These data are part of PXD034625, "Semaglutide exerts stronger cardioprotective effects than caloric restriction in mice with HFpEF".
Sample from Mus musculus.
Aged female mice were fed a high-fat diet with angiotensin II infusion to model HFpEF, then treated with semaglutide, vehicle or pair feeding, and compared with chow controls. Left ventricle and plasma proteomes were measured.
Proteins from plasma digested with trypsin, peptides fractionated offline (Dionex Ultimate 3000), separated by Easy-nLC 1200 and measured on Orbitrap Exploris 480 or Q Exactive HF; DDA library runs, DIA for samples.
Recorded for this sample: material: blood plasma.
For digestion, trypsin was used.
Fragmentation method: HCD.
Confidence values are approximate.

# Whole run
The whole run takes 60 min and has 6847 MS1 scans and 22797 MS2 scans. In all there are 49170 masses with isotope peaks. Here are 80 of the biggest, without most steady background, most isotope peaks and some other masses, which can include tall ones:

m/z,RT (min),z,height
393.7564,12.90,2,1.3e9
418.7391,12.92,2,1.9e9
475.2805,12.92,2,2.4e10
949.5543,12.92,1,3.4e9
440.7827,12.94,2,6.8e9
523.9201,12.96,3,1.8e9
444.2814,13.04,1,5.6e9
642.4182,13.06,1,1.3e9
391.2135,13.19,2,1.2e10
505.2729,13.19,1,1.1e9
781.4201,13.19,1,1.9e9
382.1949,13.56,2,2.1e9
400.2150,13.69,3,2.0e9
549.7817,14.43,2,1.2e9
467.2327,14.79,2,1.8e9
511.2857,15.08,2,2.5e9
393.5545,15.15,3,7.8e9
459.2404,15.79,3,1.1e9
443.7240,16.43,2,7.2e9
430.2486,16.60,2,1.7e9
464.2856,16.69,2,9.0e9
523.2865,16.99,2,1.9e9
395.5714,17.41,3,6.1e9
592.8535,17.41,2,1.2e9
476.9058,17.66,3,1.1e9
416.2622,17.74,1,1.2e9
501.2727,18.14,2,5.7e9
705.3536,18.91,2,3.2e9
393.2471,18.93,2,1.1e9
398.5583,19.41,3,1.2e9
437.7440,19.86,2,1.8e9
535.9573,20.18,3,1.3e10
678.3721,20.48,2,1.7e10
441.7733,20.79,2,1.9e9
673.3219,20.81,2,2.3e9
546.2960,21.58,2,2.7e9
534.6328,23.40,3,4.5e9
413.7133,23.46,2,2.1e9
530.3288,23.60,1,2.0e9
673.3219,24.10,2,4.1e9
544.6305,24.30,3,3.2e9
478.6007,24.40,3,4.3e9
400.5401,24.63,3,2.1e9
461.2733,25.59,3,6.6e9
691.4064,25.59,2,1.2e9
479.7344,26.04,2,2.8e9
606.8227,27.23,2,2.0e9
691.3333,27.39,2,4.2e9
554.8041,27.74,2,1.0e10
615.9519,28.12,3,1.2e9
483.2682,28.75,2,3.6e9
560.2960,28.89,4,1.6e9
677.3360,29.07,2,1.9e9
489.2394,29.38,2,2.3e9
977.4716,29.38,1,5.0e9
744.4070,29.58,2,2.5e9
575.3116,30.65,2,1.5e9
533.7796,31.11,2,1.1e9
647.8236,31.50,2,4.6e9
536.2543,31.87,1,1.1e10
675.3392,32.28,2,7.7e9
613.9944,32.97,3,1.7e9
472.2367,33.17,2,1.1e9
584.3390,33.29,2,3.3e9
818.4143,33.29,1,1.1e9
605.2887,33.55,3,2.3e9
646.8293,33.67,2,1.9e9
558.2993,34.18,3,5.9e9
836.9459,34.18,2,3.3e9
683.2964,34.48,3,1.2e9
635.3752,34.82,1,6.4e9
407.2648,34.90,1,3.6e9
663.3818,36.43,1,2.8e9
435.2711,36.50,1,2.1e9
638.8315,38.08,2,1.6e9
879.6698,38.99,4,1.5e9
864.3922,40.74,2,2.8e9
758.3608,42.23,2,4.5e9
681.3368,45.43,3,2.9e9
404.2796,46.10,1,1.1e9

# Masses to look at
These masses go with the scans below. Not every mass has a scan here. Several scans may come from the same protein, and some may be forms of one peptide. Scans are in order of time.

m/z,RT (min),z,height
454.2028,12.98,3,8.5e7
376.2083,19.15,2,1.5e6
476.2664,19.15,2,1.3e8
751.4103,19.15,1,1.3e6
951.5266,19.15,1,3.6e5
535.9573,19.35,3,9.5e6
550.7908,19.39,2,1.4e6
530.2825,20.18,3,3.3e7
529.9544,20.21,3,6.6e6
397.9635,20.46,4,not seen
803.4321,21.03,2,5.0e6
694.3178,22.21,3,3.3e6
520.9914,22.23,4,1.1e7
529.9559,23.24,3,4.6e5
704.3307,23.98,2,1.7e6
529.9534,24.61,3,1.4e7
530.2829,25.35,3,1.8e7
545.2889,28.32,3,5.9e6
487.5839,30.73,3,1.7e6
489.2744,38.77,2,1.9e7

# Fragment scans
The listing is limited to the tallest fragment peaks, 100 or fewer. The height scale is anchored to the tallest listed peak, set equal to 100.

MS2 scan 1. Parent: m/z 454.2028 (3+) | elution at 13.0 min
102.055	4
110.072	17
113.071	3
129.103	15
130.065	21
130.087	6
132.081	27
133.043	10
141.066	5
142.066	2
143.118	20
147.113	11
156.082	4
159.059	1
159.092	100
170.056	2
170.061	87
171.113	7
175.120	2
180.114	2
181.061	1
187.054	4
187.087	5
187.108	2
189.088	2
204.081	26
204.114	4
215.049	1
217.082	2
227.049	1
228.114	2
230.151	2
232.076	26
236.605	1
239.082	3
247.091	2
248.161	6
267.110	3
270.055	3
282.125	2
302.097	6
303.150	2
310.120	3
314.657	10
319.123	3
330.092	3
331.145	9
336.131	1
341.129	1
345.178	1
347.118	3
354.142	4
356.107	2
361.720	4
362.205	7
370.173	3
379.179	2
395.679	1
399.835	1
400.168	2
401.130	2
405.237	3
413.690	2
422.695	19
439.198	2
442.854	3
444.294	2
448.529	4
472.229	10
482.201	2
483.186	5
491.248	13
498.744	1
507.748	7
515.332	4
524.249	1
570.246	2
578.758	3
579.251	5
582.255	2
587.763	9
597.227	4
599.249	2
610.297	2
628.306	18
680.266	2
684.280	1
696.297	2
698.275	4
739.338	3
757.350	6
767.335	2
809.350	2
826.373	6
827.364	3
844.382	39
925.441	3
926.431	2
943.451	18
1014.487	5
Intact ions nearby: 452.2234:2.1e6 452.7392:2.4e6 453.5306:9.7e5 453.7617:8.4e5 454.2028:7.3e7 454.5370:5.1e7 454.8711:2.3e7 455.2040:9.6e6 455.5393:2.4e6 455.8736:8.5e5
What each peak is: 147.113 is y1 +K, 248.161 is y2 +T, 362.205 is y3 +N, 491.248 is y4 +E, 628.306 is y5 +H, 314.657 is y5++, 757.350 is y6 +E, 379.179 is y6++, 844.382 is y7 +S, 422.695 is y7++, 943.451 is y8 +V, 472.229 is y8++, 1014.487 is y9 +A, 507.748 is y9++, 587.763 is y10++ +C[Carbamidomethyl], 347.118 is b2 +WC[Carbamidomethyl], 129.103 is y1-H2O, 130.087 is y1-NH3, 230.151 is y2-H2O, 345.178 is y3-NH3, 610.297 is y5-H2O, 739.338 is y6-H2O, 370.173 is y6-H2O++, 826.373 is y7-H2O, 413.690 is y7-H2O++, 925.441 is y8-H2O, 926.431 is y8-NH3, 498.744 is y9-H2O++, 578.758 is y10-H2O++, 579.251 is y10-NH3++, 319.123 is a2, 448.529 is parent-NH3+++, 143.118 is int(AV-CO), 171.113 is int(AV), 187.108 is int(VS), 189.088 is int(SE-CO), 204.081 is int(C[Carbamidomethyl]A-CO), 217.082 is int(SE), 232.076 is int(C[Carbamidomethyl]A), 267.110 is int(EH), 331.145 is int(C[Carbamidomethyl]AV), 336.131 is int(SEH-H2O), 354.142 is int(SEH), 482.201 is int(HENT), 483.186 is int(SEHE), 102.055 is imm E, 110.072 is imm H, 133.043 is imm C(cam), 159.092 is imm W
Best match: WC[Carbamidomethyl]AVSEHENTK [high]
From: Serotransferrin (Tf, Q921I1)

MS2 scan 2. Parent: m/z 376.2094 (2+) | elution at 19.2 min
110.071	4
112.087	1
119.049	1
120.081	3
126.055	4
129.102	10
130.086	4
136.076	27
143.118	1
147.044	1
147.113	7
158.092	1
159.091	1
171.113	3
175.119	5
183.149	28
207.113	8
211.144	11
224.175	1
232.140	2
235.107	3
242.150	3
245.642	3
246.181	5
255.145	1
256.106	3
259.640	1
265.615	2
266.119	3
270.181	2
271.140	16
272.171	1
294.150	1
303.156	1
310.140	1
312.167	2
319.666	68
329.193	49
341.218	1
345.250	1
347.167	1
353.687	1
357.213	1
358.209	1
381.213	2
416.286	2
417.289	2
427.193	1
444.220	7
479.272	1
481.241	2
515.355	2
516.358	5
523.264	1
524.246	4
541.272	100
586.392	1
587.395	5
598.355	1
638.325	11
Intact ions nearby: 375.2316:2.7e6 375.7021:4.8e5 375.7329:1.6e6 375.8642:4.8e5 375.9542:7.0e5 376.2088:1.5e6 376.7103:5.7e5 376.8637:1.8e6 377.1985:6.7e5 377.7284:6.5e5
What each peak is: 175.119 is y1 +R, 272.171 is y2 +P, 329.193 is y3 +G, 444.220 is y4 +D, 541.272 is y5 +P, 271.140 is y5++, 638.325 is y6 +P, 319.666 is y6++, 211.144 is b2 +LP, 158.092 is y1-NH3, 255.145 is y2-NH3, 312.167 is y3-NH3, 427.193 is y4-NH3, 523.264 is y5-H2O, 524.246 is y5-NH3, 183.149 is a2, 310.140 is int(PPD), 112.087 is imm R-NH3
Best match: LPPDGPR [high]
From: Serotransferrin (Tf, Q921I1)

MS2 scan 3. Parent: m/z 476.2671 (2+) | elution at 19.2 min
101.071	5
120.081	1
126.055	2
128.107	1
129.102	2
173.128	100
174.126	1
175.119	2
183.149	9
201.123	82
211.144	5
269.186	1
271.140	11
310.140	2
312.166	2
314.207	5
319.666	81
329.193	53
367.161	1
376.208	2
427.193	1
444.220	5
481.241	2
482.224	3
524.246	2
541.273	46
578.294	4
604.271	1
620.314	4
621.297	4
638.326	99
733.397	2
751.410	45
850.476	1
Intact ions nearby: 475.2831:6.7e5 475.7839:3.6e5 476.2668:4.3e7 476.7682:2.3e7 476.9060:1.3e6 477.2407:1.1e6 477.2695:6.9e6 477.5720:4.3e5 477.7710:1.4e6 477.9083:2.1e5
Relative to scan 2, this peptide measures about 200.12 Da heavier. The two peak together, so the shorter may have broken off the longer in the ion source. Recurring here: scan 2's y1, y3, y4, y5, y5++, y6 and y6++.
What each peak is: 175.119 is y1 +R, 329.193 is y3 +GP, 444.220 is y4 +D, 541.273 is y5 +P, 271.140 is y5++, 638.326 is y6 +P, 319.666 is y6++, 751.410 is y7 +L, 376.208 is y7++, 850.476 is y8 +V, 201.123 is b2 +TV, 314.207 is b3 +L, 312.166 is y3-NH3, 427.193 is y4-NH3, 524.246 is y5-NH3, 620.314 is y6-H2O, 621.297 is y6-NH3, 733.397 is y7-H2O, 173.128 is a2, 183.149 is int(LP-CO), 211.144 is int(LP), 310.140 is int(PPD), 367.161 is int(PPDG)
Best match: TVLPPDGPR [high]
From: Serotransferrin (Tf, Q921I1)

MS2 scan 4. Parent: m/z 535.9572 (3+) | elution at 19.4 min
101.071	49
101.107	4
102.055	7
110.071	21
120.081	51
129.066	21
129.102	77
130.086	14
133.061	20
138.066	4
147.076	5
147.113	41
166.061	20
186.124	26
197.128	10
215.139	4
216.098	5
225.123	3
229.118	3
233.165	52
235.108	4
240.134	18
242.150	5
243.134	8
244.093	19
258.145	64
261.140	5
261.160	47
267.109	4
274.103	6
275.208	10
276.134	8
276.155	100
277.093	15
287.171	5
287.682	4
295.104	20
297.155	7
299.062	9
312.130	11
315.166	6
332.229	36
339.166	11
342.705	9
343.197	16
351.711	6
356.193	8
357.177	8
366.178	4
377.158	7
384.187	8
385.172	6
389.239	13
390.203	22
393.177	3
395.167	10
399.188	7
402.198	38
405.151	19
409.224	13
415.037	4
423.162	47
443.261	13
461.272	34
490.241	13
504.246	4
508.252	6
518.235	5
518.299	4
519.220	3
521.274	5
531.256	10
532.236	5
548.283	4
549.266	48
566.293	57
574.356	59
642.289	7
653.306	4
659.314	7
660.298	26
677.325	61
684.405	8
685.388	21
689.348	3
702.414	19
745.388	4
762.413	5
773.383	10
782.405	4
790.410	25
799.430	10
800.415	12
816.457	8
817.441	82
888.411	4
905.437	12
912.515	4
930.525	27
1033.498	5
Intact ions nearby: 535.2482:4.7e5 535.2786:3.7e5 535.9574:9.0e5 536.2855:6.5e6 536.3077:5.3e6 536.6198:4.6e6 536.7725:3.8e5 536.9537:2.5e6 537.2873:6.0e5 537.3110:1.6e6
What each peak is: 147.113 is y1 +K, 275.208 is y2 +K, 332.229 is y3 +G, 461.272 is y4 +E, 574.356 is y5 +L, 287.682 is y5++, 702.414 is y6 +Q, 351.711 is y6++, 816.457 is y7 +N, 186.124 is b2 +KG, 287.171 is b3 +T, 402.198 is b4 +D, 549.266 is b5 +F, 677.325 is b6 +Q, 339.166 is b6++, 790.410 is b7 +L, 129.102 is y1-H2O, 130.086 is y1-NH3, 443.261 is y4-H2O, 684.405 is y6-H2O, 685.388 is y6-NH3, 342.705 is y6-H2O++, 343.197 is y6-NH3++, 799.430 is y7-NH3, 912.515 is y8-NH3, 384.187 is b4-H2O, 385.172 is b4-NH3, 531.256 is b5-H2O, 532.236 is b5-NH3, 659.314 is b6-H2O, 660.298 is b6-NH3, 773.383 is b7-NH3, 101.107 is a1, 521.274 is a5, 762.413 is a7, 274.103 is int(GTD), 297.155 is int(EGK-H2O), 315.166 is int(EGK), 356.193 is int(QLN), 504.246 is int(DFQL), 101.071 is imm Q, 102.055 is imm E, 120.081 is imm F
Best match: KGTDFQLNQLEGKK [high]
From: Serotransferrin (Tf, Q921I1)

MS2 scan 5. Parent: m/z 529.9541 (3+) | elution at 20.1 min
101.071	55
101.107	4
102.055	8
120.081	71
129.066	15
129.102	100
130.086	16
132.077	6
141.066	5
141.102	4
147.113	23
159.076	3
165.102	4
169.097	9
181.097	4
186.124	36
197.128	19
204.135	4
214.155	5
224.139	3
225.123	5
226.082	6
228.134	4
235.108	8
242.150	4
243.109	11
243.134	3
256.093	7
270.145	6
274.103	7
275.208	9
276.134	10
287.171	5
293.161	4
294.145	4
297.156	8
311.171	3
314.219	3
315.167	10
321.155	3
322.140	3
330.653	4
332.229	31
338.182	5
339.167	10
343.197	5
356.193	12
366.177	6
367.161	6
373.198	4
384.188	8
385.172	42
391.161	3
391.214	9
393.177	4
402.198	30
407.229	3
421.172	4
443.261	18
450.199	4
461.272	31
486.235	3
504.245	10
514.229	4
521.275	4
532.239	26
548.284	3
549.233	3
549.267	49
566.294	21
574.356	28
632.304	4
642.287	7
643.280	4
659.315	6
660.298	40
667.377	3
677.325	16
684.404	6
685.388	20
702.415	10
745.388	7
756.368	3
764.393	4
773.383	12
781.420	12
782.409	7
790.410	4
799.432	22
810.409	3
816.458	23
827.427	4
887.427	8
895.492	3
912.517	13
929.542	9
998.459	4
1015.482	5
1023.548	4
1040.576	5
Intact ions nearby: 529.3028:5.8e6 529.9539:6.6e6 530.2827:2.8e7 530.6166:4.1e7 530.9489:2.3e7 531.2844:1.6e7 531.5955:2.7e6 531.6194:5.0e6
What each peak is: no ion series assigned
Best match: no peptide assigned

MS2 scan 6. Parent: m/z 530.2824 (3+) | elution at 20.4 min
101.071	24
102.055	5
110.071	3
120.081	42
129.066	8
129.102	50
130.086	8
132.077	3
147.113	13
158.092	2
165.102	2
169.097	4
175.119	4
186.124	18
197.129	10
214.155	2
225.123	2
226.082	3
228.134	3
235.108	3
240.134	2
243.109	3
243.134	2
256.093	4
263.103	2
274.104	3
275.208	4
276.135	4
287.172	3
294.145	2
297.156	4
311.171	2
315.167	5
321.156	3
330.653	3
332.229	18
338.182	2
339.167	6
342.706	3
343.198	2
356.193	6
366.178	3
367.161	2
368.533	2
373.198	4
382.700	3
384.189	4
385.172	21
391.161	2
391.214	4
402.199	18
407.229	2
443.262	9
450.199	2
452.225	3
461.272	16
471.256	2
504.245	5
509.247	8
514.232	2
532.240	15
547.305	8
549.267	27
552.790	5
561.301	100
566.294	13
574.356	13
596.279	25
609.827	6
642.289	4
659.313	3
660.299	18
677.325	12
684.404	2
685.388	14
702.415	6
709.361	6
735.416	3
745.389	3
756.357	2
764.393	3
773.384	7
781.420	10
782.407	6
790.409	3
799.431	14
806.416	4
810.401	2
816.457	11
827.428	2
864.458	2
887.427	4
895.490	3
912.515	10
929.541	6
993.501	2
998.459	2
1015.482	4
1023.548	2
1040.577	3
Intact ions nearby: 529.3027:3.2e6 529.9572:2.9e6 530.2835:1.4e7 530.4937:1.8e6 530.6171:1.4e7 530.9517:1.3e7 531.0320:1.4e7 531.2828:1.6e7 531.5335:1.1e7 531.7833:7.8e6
Relative to scan 4, this peptide measures about 17.02 Da lighter. Shared peaks include that scan's b6++, b7, y1, y2, y3, y4, y5 and y6. Shifted by that mass: scan 4's y7 to 799.431.
What each peak is: 147.113 is y1 +K, 275.208 is y2 +K, 332.229 is y3 +G, 461.272 is y4 +E, 574.356 is y5 +L, 702.415 is y6 +Q, 799.431 is y7 +N[Ammonia-loss], 912.515 is y8 +L, 1040.577 is y9 +Q, 186.124 is b2 +KG, 287.172 is b3 +T, 402.199 is b4 +D, 549.267 is b5 +F, 677.325 is b6 +Q, 339.167 is b6++, 790.409 is b7 +L, 887.427 is b8 +N[Ammonia-loss], 1015.482 is b9 +Q, 129.102 is y1-H2O, 130.086 is y1-NH3, 443.262 is y4-H2O, 684.404 is y6-H2O, 685.388 is y6-NH3, 342.706 is y6-H2O++, 343.198 is y6-NH3++, 781.420 is y7-H2O, 782.407 is y7-NH3, 391.214 is y7-H2O++, 895.490 is y8-NH3, 1023.548 is y9-NH3, 169.097 is b2-NH3, 384.189 is b4-H2O, 385.172 is b4-NH3, 532.240 is b5-NH3, 659.313 is b6-H2O, 660.299 is b6-NH3, 330.653 is b6-NH3++, 773.384 is b7-NH3, 998.459 is b9-NH3, 225.123 is int(LE-H2O), 226.082 is int(N[Ammonia-loss]Q), 235.108 is int(DF-CO), 243.134 is int(LE), 256.093 is int(GTD-H2O), 263.103 is int(DF), 274.104 is int(GTD), 276.135 is int(FQ), 297.156 is int(EGK-H2O), 315.167 is int(EGK), 391.161 is int(DFQ), 504.245 is int(DFQL), 101.071 is imm Q, 102.055 is imm E, 120.081 is imm F
Best match: KGTDFQLN[Ammonia-loss]QLEGKK [medium]
From: Serotransferrin (Tf, Q921I1), if the peptide is right

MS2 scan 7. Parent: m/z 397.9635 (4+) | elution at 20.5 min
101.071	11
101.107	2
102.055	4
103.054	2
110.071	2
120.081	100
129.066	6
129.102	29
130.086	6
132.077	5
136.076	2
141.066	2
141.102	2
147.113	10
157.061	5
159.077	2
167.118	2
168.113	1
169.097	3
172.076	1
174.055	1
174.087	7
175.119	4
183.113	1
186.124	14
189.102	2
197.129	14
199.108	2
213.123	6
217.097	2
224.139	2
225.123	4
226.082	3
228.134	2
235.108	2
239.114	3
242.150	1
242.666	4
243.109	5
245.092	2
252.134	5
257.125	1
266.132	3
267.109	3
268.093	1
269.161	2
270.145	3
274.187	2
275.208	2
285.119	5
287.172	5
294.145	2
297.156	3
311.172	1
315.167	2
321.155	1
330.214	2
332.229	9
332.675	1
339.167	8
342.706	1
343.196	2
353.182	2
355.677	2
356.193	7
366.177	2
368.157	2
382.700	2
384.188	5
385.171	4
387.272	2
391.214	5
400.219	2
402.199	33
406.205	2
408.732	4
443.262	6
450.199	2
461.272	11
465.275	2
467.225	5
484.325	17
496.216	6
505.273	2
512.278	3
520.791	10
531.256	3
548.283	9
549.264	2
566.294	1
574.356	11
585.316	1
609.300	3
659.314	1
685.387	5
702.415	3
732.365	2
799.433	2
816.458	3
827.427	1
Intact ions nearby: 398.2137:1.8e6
What each peak is: no ion series assigned
Best match: none found

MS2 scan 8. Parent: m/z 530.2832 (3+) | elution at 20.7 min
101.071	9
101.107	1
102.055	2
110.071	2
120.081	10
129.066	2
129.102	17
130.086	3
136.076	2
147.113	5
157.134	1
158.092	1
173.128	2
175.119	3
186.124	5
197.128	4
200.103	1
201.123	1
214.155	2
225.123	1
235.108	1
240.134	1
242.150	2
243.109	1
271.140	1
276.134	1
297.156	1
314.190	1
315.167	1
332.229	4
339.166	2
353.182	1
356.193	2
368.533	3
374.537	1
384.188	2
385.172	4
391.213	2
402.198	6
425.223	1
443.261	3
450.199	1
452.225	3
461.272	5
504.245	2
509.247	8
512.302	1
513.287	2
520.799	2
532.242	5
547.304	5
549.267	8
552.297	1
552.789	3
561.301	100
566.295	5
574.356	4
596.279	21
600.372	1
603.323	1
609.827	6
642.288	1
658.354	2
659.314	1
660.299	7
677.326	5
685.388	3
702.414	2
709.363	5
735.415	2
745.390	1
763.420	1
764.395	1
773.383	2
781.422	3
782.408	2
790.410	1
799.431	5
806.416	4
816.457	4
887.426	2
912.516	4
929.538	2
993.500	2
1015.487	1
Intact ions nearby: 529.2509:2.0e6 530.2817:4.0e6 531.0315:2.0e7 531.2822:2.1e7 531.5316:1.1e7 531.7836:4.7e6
Against scan 4, the neutral mass is about 17.02 Da lighter. Recurring here: scan 4's b6, b6++, b7, y1, y3, y4, y5 and y6. Moved by the same mass: scan 4's y7 to 799.431.
What each peak is: 147.113 is y1 +K, 332.229 is y3 +GK, 461.272 is y4 +E, 574.356 is y5 +L, 702.414 is y6 +Q, 799.431 is y7 +N[Ammonia-loss], 912.516 is y8 +L, 186.124 is b2 +KG, 402.198 is b4 +TD, 549.267 is b5 +F, 677.326 is b6 +Q, 339.166 is b6++, 790.410 is b7 +L, 887.426 is b8 +N[Ammonia-loss], 1015.487 is b9 +Q, 129.102 is y1-H2O, 130.086 is y1-NH3, 443.261 is y4-H2O, 685.388 is y6-NH3, 781.422 is y7-H2O, 782.408 is y7-NH3, 391.213 is y7-H2O++, 384.188 is b4-H2O, 385.172 is b4-NH3, 532.242 is b5-NH3, 659.314 is b6-H2O, 660.299 is b6-NH3, 773.383 is b7-NH3, 101.107 is a1, 297.156 is int(EGK-H2O), 315.167 is int(EGK), 504.245 is int(DFQL), 101.071 is imm Q, 102.055 is imm E, 120.081 is imm F
Best match: KGTDFQLN[Ammonia-loss]QLEGKK [medium]
From: Serotransferrin (Tf, Q921I1), if the peptide is right

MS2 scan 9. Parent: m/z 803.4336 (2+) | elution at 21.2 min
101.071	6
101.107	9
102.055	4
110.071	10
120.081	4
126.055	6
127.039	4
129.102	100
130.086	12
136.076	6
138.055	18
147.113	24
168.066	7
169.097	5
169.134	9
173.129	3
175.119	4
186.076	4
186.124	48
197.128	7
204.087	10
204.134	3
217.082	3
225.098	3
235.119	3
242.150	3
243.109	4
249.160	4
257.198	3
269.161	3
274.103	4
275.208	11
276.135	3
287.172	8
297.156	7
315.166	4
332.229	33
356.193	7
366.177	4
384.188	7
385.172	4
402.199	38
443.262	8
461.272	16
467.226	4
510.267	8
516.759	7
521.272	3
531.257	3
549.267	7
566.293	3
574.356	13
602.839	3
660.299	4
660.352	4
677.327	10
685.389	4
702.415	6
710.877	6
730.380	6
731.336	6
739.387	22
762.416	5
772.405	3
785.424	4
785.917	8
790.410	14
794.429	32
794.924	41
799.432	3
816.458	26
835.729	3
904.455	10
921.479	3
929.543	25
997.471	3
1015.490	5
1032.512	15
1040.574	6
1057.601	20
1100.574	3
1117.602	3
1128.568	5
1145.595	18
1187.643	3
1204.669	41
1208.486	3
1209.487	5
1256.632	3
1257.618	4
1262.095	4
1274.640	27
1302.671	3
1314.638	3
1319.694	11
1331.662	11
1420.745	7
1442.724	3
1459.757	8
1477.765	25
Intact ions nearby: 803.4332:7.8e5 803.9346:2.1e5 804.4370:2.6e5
The same neutral mass as scan 4, at another charge, but 2 min later. Recurring here: scan 4's b7, y1, y2, y3, y4, y5, y6 and y7.
What each peak is: 147.113 is y1 +K, 275.208 is y2 +K, 332.229 is y3 +G, 461.272 is y4 +E, 574.356 is y5 +L, 702.415 is y6 +Q, 816.458 is y7 +N, 929.543 is y8 +L, 1057.601 is y9 +Q, 1204.669 is y10 +F, 602.839 is y10++, 1319.694 is y11 +D, 660.352 is y11++, 1420.745 is y12 +T, 710.877 is y12++, 1477.765 is y13 +G, 739.387 is y13++, 186.124 is b2 +KG, 287.172 is b3 +T, 402.199 is b4 +D, 549.267 is b5 +F, 677.327 is b6 +Q, 790.410 is b7 +L, 904.455 is b8 +N, 1032.512 is b9 +Q, 516.759 is b9++, 1145.595 is b10 +L, 1274.640 is b11 +E, 1331.662 is b12 +G, 1459.757 is b13 +K, 730.380 is b13++, 129.102 is y1-H2O, 130.086 is y1-NH3, 257.198 is y2-H2O, 443.262 is y4-H2O, 685.389 is y6-NH3, 799.432 is y7-NH3, 1040.574 is y9-NH3, 1187.643 is y10-NH3, 1302.671 is y11-NH3, 169.097 is b2-NH3, 269.161 is b3-H2O, 384.188 is b4-H2O, 385.172 is b4-NH3, 531.257 is b5-H2O, 660.299 is b6-NH3, 772.405 is b7-H2O, 1015.490 is b9-NH3, 1128.568 is b10-NH3, 1256.632 is b11-H2O, 1257.618 is b11-NH3, 1314.638 is b12-NH3, 1442.724 is b13-NH3, 101.107 is a1, 521.272 is a5, 762.416 is a7, 1117.602 is a10, 794.429 is parent-H2O++, 794.924 is parent-NH3++, 217.082 is int(TD), 242.150 is int(QL), 243.109 is int(NQ), 274.103 is int(GTD), 276.135 is int(FQ), 297.156 is int(EGK-H2O), 315.166 is int(EGK), 356.193 is int(QLN), 101.071 is imm Q, 102.055 is imm E, 120.081 is imm F
Best match: KGTDFQLNQLEGKK [high]
From: Serotransferrin (Tf, Q921I1)

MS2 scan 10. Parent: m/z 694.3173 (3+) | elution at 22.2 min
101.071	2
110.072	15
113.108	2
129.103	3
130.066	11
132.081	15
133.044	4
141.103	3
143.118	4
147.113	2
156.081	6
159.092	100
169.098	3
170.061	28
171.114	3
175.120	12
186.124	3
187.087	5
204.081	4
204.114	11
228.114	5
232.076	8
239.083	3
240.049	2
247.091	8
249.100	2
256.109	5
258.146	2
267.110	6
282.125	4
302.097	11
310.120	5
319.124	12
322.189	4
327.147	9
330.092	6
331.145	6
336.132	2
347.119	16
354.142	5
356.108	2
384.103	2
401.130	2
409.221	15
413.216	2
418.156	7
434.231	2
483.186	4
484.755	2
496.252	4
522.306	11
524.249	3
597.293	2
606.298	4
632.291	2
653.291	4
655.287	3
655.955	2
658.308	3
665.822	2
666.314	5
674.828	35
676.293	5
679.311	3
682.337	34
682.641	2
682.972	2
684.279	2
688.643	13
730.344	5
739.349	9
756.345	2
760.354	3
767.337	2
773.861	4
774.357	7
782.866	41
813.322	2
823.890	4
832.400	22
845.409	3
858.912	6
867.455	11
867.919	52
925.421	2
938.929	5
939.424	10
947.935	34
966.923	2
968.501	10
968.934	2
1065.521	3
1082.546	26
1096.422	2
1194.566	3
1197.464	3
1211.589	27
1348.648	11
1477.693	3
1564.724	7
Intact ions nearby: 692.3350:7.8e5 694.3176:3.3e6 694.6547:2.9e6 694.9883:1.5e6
Relative to scan 1, this peptide measures about 720.34 Da heavier. The peaks in common include that scan's b2. Moved by the same mass: scan 1's y1 to 867.455 (y6 here), y2 to 968.501 (y7 here), y3 to 1082.546 (y8 here), y4 to 1211.589 (y9 here), y5 to 1348.648 (y10 here).
What each peak is: 175.120 is y1 +R, 322.189 is y2 +F, 409.221 is y3 +S, 522.306 is y4 +I, 682.337 is y5 +C[Carbamidomethyl], 867.455 is y6 +K[Carbamidomethyl], 434.231 is y6++, 968.501 is y7 +T, 484.755 is y7++, 1082.546 is y8 +N, 1211.589 is y9 +E, 606.298 is y9++, 1348.648 is y10 +H, 674.828 is y10++, 1477.693 is y11 +E, 739.349 is y11++, 1564.724 is y12 +S, 782.866 is y12++, 832.400 is y13++ +V, 867.919 is y14++ +A, 947.935 is y15++ +C[Carbamidomethyl], 632.291 is y15+++, 347.119 is b2 +WC[Carbamidomethyl], 418.156 is b3 +A, 1065.521 is y8-NH3, 1194.566 is y9-NH3, 597.293 is y9-H2O++, 665.822 is y10-H2O++, 666.314 is y10-NH3++, 730.344 is y11-H2O++, 773.861 is y12-H2O++, 774.357 is y12-NH3++, 823.890 is y13-NH3++, 858.912 is y14-H2O++, 938.929 is y15-H2O++, 939.424 is y15-NH3++, 1096.422 is b9-NH3, 1197.464 is b10-NH3, 319.124 is a2, 688.643 is parent-NH3+++, 143.118 is int(AV-CO), 171.114 is int(AV), 204.081 is int(C[Carbamidomethyl]A-CO), 232.076 is int(C[Carbamidomethyl]A), 249.100 is int(EH-H2O), 258.146 is int(AVS), 267.110 is int(EH), 331.145 is int(C[Carbamidomethyl]AV), 336.132 is int(SEH-H2O), 354.142 is int(SEH), 483.186 is int(SEHE), 110.072 is imm H, 133.044 is imm C(cam), 159.092 is imm W
Best match: WC[Carbamidomethyl]AVSEHENTK[Carbamidomethyl]C[Carbamidomethyl]ISFR [fairly high]
From: Serotransferrin (Tf, Q921I1)

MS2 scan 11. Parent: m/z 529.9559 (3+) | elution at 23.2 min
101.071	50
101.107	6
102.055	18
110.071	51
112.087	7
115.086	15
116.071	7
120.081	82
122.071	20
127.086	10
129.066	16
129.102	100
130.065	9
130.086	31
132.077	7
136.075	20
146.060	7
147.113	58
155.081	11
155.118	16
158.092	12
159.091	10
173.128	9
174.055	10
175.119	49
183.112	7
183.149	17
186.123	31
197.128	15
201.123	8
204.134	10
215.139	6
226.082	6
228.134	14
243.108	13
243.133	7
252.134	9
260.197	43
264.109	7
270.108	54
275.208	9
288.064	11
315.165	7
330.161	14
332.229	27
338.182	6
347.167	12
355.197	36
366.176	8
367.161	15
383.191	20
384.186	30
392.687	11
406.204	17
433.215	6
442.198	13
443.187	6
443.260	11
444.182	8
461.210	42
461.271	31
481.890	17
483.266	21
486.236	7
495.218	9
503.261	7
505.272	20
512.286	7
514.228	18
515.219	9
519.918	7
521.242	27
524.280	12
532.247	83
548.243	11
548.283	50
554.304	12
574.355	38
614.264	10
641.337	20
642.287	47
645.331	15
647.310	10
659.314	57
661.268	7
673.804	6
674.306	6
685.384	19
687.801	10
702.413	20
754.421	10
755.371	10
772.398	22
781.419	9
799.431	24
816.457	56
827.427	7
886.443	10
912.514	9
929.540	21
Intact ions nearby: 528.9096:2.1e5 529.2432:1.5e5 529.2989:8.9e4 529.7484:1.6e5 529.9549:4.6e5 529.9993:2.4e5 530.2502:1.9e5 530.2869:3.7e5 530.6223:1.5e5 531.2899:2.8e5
What each peak is: 147.113 is y1 +K, 275.208 is y2 +K, 332.229 is y3 +G, 461.271 is y4 +E, 574.355 is y5 +L, 702.413 is y6 +Q, 816.457 is y7 +N, 929.540 is y8 +L, 186.123 is b2 +KG, 384.186 is b4 +T[Dehydrated]D, 659.314 is b6 +FQ, 330.161 is b6++, 772.398 is b7 +L, 886.443 is b8 +N, 129.102 is y1-H2O, 130.086 is y1-NH3, 443.260 is y4-H2O, 685.384 is y6-NH3, 799.431 is y7-NH3, 912.514 is y8-NH3, 252.134 is b3-NH3, 366.176 is b4-H2O, 367.161 is b4-NH3, 514.228 is b5-NH3, 642.287 is b6-NH3, 755.371 is b7-NH3, 101.107 is a1, 524.280 is parent-NH3+++, 315.165 is int(EGK), 503.261 is int(FQLN), 101.071 is imm Q, 102.055 is imm E, 120.081 is imm F
Best match: KGT[Dehydrated]DFQLNQLEGKK [low]; KGTD[Dehydrated]FQLNQLEGKK [low]
The site of the modification is ambiguous.
From: Serotransferrin (Tf, Q921I1)

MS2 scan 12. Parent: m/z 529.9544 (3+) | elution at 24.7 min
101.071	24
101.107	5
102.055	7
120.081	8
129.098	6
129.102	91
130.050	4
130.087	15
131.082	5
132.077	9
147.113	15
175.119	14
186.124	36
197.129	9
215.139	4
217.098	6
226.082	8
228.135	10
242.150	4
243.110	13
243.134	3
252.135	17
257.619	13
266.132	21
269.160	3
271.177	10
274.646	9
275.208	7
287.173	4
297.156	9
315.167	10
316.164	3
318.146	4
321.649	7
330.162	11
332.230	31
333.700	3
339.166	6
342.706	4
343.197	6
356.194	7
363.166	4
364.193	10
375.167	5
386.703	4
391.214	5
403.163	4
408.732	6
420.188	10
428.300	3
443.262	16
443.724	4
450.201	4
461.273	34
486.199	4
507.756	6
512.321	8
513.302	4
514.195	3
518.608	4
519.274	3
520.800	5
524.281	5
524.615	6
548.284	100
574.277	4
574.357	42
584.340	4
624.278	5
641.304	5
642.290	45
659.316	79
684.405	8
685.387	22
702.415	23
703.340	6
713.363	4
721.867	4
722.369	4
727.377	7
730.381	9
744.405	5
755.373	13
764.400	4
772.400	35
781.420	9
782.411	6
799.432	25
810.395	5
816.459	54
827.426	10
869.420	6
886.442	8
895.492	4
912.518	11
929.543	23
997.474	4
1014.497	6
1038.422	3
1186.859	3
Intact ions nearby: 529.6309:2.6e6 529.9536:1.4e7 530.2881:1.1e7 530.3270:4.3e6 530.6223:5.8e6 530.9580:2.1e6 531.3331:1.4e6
Compared with scan 4, this peptide measures about 18.01 Da lighter. Shared peaks include that scan's b3, y1, y2, y3, y4, y5, y6 and y7. Moved by the same mass, divided by the ion's charge: that scan's b6 to 659.316, b6++ to 330.162, b7 to 772.400.
What each peak is: 147.113 is y1 +K, 275.208 is y2 +K, 332.230 is y3 +G, 461.273 is y4 +E, 574.357 is y5 +L, 702.415 is y6 +Q, 816.459 is y7 +N, 408.732 is y7++, 929.543 is y8 +L, 730.381 is y13++, 186.124 is b2 +KG, 287.173 is b3 +T, 266.132 is b5++ +D[Dehydrated]F, 659.316 is b6 +Q, 330.162 is b6++, 772.400 is b7 +L, 386.703 is b7++, 886.442 is b8 +N, 443.724 is b8++, 1014.497 is b9 +Q, 507.756 is b9++, 129.102 is y1-H2O, 130.087 is y1-NH3, 443.262 is y4-H2O, 684.405 is y6-H2O, 685.387 is y6-NH3, 342.706 is y6-H2O++, 343.197 is y6-NH3++, 799.432 is y7-NH3, 912.518 is y8-NH3, 721.867 is y13-NH3++, 269.160 is b3-H2O, 257.619 is b5-NH3++, 641.304 is b6-H2O, 642.290 is b6-NH3, 321.649 is b6-NH3++, 755.373 is b7-NH3, 869.420 is b8-NH3, 997.474 is b9-NH3, 101.107 is a1, 744.405 is a7, 524.281 is parent-NH3+++, 215.139 is int(LE-CO), 228.135 is int(LN), 242.150 is int(QL), 243.110 is int(NQ), 243.134 is int(LE), 297.156 is int(EGK-H2O), 315.167 is int(EGK), 356.194 is int(QLN), 403.163 is int(GTD[Dehydrated]F), 101.071 is imm Q, 102.055 is imm E, 120.081 is imm F, 524.615 is parent-NH3+++ isotope, 722.369 is y13-NH3++ isotope
Best match: KGTD[Dehydrated]FQLNQLEGKK [medium]; KGT[Dehydrated]DFQLNQLEGKK [very low]
The site of the modification is ambiguous.
From: Serotransferrin (Tf, Q921I1)

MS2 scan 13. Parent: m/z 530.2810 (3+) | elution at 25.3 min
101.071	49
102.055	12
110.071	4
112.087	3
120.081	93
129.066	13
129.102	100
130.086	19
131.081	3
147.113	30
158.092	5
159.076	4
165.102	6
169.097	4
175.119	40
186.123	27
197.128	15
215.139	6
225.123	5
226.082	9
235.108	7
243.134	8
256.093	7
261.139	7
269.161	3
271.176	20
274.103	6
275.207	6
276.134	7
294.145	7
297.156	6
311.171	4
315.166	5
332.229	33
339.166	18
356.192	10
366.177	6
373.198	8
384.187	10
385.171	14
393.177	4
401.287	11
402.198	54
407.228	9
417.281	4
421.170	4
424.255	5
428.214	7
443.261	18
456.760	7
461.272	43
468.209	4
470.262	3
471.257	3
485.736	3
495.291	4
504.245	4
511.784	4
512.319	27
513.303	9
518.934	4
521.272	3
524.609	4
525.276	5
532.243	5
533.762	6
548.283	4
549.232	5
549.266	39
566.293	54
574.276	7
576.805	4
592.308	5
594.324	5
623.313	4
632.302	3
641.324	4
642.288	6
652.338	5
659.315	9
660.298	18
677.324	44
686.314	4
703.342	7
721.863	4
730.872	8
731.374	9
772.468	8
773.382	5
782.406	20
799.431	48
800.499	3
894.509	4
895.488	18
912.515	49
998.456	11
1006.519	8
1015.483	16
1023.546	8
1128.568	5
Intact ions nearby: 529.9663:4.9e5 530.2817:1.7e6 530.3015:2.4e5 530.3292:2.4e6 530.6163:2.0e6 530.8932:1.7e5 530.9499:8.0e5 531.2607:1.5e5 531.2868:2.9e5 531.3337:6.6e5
What each peak is: 147.113 is y1 +K, 275.207 is y2 +K, 332.229 is y3 +G, 461.272 is y4 +E, 799.431 is y7 +N[Ammonia-loss]QL, 912.515 is y8 +L, 456.760 is y8++, 594.324 is y10++ +FQ, 730.872 is y13++ +GTD, 186.123 is b2 +KG, 402.198 is b4 +TD, 549.266 is b5 +F, 677.324 is b6 +Q, 339.166 is b6++, 1015.483 is b9 +LN[Ammonia-loss]Q, 1128.568 is b10 +L, 721.863 is b13++ +EGK, 129.102 is y1-H2O, 130.086 is y1-NH3, 443.261 is y4-H2O, 782.406 is y7-NH3, 894.509 is y8-H2O, 895.488 is y8-NH3, 1023.546 is y9-NH3, 511.784 is y9-H2O++, 169.097 is b2-NH3, 269.161 is b3-H2O, 384.187 is b4-H2O, 385.171 is b4-NH3, 532.243 is b5-NH3, 659.315 is b6-H2O, 660.298 is b6-NH3, 773.382 is b7-NH3, 998.456 is b9-NH3, 521.272 is a5, 524.609 is parent-NH3+++, 131.081 is int(GT-CO), 159.076 is int(GT), 215.139 is int(LE-CO), 225.123 is int(LE-H2O), 226.082 is int(N[Ammonia-loss]Q), 243.134 is int(LE), 256.093 is int(GTD-H2O), 274.103 is int(GTD), 276.134 is int(FQ), 297.156 is int(EGK-H2O), 315.166 is int(EGK), 421.170 is int(GTDF), 428.214 is int(QLEG), 468.209 is int(N[Ammonia-loss]QLE), 504.245 is int(DFQL), 101.071 is imm Q, 102.055 is imm E, 120.081 is imm F, 731.374 is y13++ isotope
Best match: KGTDFQLN[Ammonia-loss]QLEGKK [low]; KGTDFQLNQ[Ammonia-loss]LEGKK [very low]
The site of the modification is ambiguous.
From: Serotransferrin (Tf, Q921I1), if the peptide is right

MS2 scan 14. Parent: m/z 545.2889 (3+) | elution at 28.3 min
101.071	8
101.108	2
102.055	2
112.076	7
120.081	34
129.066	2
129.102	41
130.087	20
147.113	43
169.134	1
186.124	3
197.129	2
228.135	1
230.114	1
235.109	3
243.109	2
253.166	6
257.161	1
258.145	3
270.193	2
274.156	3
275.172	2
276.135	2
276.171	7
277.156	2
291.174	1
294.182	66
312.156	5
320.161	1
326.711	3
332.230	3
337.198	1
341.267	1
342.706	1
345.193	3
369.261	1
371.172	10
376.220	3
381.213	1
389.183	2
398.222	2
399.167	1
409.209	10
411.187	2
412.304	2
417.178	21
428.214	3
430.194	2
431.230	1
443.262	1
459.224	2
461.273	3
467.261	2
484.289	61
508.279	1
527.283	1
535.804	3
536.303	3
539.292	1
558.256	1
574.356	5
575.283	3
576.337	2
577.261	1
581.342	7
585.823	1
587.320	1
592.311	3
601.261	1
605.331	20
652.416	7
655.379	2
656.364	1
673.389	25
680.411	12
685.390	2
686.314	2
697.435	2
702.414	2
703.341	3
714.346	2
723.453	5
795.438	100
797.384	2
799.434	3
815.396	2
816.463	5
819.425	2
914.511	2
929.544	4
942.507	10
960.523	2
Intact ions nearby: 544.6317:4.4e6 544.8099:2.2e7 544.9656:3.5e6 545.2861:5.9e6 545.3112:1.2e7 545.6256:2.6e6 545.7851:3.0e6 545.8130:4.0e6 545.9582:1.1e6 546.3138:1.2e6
Against scan 9, the neutral mass is about 27.99 Da heavier. Shared peaks include scan 9's y1, y3, y4, y5, y6, y7 and y8. Shifted by that mass: scan 9's b4 to 430.194, b5 to 577.261.
What each peak is: 147.113 is y1 +K, 332.230 is y3 +GK, 461.273 is y4 +E, 574.356 is y5 +L, 702.414 is y6 +Q, 816.463 is y7 +N, 929.544 is y8 +L, 430.194 is b4, 577.261 is b5 +F, 130.087 is y1-NH3, 443.262 is y4-H2O, 685.390 is y6-NH3, 342.706 is y6-H2O++, 799.434 is y7-NH3, 129.102 is a1, 186.124 is a2, 539.292 is parent-H2O+++, 428.214 is int(QLEG), 101.071 is imm Q, 101.108 is imm K, 102.055 is imm E, 120.081 is imm F
Best match: K[Formyl]GTDFQLNQLEGKK [low]; KGT[Formyl]DFQLNQLEGKK [very low]
The site of the modification is ambiguous.
From: Serotransferrin (Tf, Q921I1)

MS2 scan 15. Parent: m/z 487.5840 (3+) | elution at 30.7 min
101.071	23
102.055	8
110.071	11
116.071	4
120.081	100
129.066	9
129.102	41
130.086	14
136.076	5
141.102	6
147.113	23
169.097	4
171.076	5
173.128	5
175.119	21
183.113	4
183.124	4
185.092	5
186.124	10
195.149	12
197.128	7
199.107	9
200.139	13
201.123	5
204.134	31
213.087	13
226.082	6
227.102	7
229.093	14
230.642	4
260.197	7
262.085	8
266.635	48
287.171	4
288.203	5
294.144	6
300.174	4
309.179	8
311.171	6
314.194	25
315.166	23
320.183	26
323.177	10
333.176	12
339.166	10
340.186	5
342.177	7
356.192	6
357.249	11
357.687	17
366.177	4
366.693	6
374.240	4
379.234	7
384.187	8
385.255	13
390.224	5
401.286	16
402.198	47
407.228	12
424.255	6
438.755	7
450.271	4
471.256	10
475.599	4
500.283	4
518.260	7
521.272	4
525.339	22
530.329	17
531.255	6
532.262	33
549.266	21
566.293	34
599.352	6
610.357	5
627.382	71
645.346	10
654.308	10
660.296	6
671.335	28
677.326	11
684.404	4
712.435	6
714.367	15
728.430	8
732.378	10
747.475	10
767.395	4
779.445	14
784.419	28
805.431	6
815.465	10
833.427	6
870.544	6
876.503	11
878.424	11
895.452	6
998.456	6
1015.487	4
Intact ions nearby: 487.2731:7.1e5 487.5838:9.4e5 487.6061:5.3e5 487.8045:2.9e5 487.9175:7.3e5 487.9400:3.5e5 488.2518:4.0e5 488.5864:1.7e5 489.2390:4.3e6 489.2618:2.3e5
What each peak is: 147.113 is y1 +K, 204.134 is y2 +G, 333.176 is y3 +E, 671.335 is y6 +N[Ammonia-loss]QL, 784.419 is y7 +L, 186.124 is b2 +KG, 287.171 is b3 +T, 402.198 is b4 +D, 549.266 is b5 +F, 677.326 is b6 +Q, 339.166 is b6++, 1015.487 is b9 +LN[Ammonia-loss]Q, 129.102 is y1-H2O, 130.086 is y1-NH3, 315.166 is y3-H2O, 654.308 is y6-NH3, 767.395 is y7-NH3, 895.452 is y8-NH3, 521.272 is y9-H2O++, 169.097 is b2-NH3, 384.187 is b4-H2O, 531.255 is b5-H2O, 660.296 is b6-NH3, 998.456 is b9-NH3, 101.071 is imm Q, 102.055 is imm E, 120.081 is imm F
Best match: KGTDFQLN[Ammonia-loss]QLEGK [low]; KGTDFQLNQ[Ammonia-loss]LEGK [very low]
The site of the modification is ambiguous.
From: Serotransferrin (Tf, Q921I1), if the peptide is right

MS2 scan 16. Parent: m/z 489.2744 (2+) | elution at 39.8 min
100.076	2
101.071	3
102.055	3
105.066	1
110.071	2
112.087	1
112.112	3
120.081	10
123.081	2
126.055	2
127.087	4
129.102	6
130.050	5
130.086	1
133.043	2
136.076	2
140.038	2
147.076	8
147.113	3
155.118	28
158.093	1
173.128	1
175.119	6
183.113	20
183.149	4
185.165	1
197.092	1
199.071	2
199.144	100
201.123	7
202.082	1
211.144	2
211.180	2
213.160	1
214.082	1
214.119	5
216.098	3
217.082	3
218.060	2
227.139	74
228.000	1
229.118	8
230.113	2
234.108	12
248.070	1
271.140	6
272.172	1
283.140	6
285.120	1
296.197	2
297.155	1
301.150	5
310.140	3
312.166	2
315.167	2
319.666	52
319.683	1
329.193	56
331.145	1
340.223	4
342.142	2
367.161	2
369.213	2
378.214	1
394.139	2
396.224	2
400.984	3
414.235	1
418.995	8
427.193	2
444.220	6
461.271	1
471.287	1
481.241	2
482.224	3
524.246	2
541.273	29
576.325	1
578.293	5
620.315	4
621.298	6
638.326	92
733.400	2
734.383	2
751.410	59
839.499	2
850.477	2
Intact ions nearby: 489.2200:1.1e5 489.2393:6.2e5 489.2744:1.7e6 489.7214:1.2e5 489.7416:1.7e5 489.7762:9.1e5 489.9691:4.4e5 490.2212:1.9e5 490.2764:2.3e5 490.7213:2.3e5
Relative to scan 3, this peptide measures about 26.01 Da heavier. Shared peaks include that scan's y3, y4, y5, y5++, y6, y6++, y7 and y8. Shifted by that mass: that scan's b2 to 227.139, b3 to 340.223.
What each peak is: 175.119 is y1 +R, 272.172 is y2 +P, 329.193 is y3 +G, 444.220 is y4 +D, 541.273 is y5 +P, 271.140 is y5++, 638.326 is y6 +P, 319.666 is y6++, 751.410 is y7 +L, 850.477 is y8 +V, 227.139 is b2 +[Delta:H(2)C(2)]-TV, 340.223 is b3 +L, 158.093 is y1-NH3, 312.166 is y3-NH3, 427.193 is y4-NH3, 524.246 is y5-NH3, 620.315 is y6-H2O, 621.298 is y6-NH3, 733.400 is y7-H2O, 734.383 is y7-NH3, 100.076 is a1, 199.144 is a2, 183.149 is int(LP-CO), 185.165 is int(VL-CO), 211.144 is int(LP), 213.160 is int(VL), 310.140 is int(PPD), 367.161 is int(PPDG), 112.087 is imm R-NH3
Best match: [Delta:H(2)C(2)]-TVLPPDGPR [fairly high]
From: Serotransferrin (Tf, Q921I1)

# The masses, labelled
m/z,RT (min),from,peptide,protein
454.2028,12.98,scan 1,WC[Carbamidomethyl]AVSEHENTK,Tf
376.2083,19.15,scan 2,LPPDGPR,Tf
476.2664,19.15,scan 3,TVLPPDGPR,Tf
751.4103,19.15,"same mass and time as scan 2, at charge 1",LPPDGPR,Tf
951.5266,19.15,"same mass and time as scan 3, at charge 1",TVLPPDGPR,Tf
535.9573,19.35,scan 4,KGTDFQLNQLEGKK,Tf
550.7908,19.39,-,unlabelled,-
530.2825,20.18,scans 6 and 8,KGTDFQLN[Ammonia-loss]QLEGKK (uncertain),"Tf, if the peptide is right"
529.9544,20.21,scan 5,unlabelled,-
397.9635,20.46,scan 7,unlabelled,-
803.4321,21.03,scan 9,KGTDFQLNQLEGKK,Tf
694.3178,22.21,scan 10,WC[Carbamidomethyl]AVSEHENTK[Carbamidomethyl]C[Carbamidomethyl]ISFR,Tf
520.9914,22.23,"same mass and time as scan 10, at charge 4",WC[Carbamidomethyl]AVSEHENTK[Carbamidomethyl]C[Carbamidomethyl]ISFR,Tf
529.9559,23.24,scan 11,KGT[Dehydrated]DFQLNQLEGKK (site uncertain),Tf
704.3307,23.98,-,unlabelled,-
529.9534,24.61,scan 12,KGTD[Dehydrated]FQLNQLEGKK (site uncertain),Tf
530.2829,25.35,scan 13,KGTDFQLN[Ammonia-loss]QLEGKK (only a guess),"Tf, if the peptide is right"
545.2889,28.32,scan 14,K[Formyl]GTDFQLNQLEGKK (site uncertain),Tf
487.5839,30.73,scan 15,KGTDFQLN[Ammonia-loss]QLEGK (only a guess),"Tf, if the peptide is right"
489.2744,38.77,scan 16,[Delta:H(2)C(2)]-TVLPPDGPR,Tf

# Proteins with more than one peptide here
- Scans 1, 2, 3, 4, 9, 10, 11, 12, 14 and 16: 5 peptides of Serotransferrin (Tf, Q921I1). These scans cover residues 27-42, 47-55 and 122-135 of its 697 residues. Scans 6, 8, 13 and 15 may belong here too.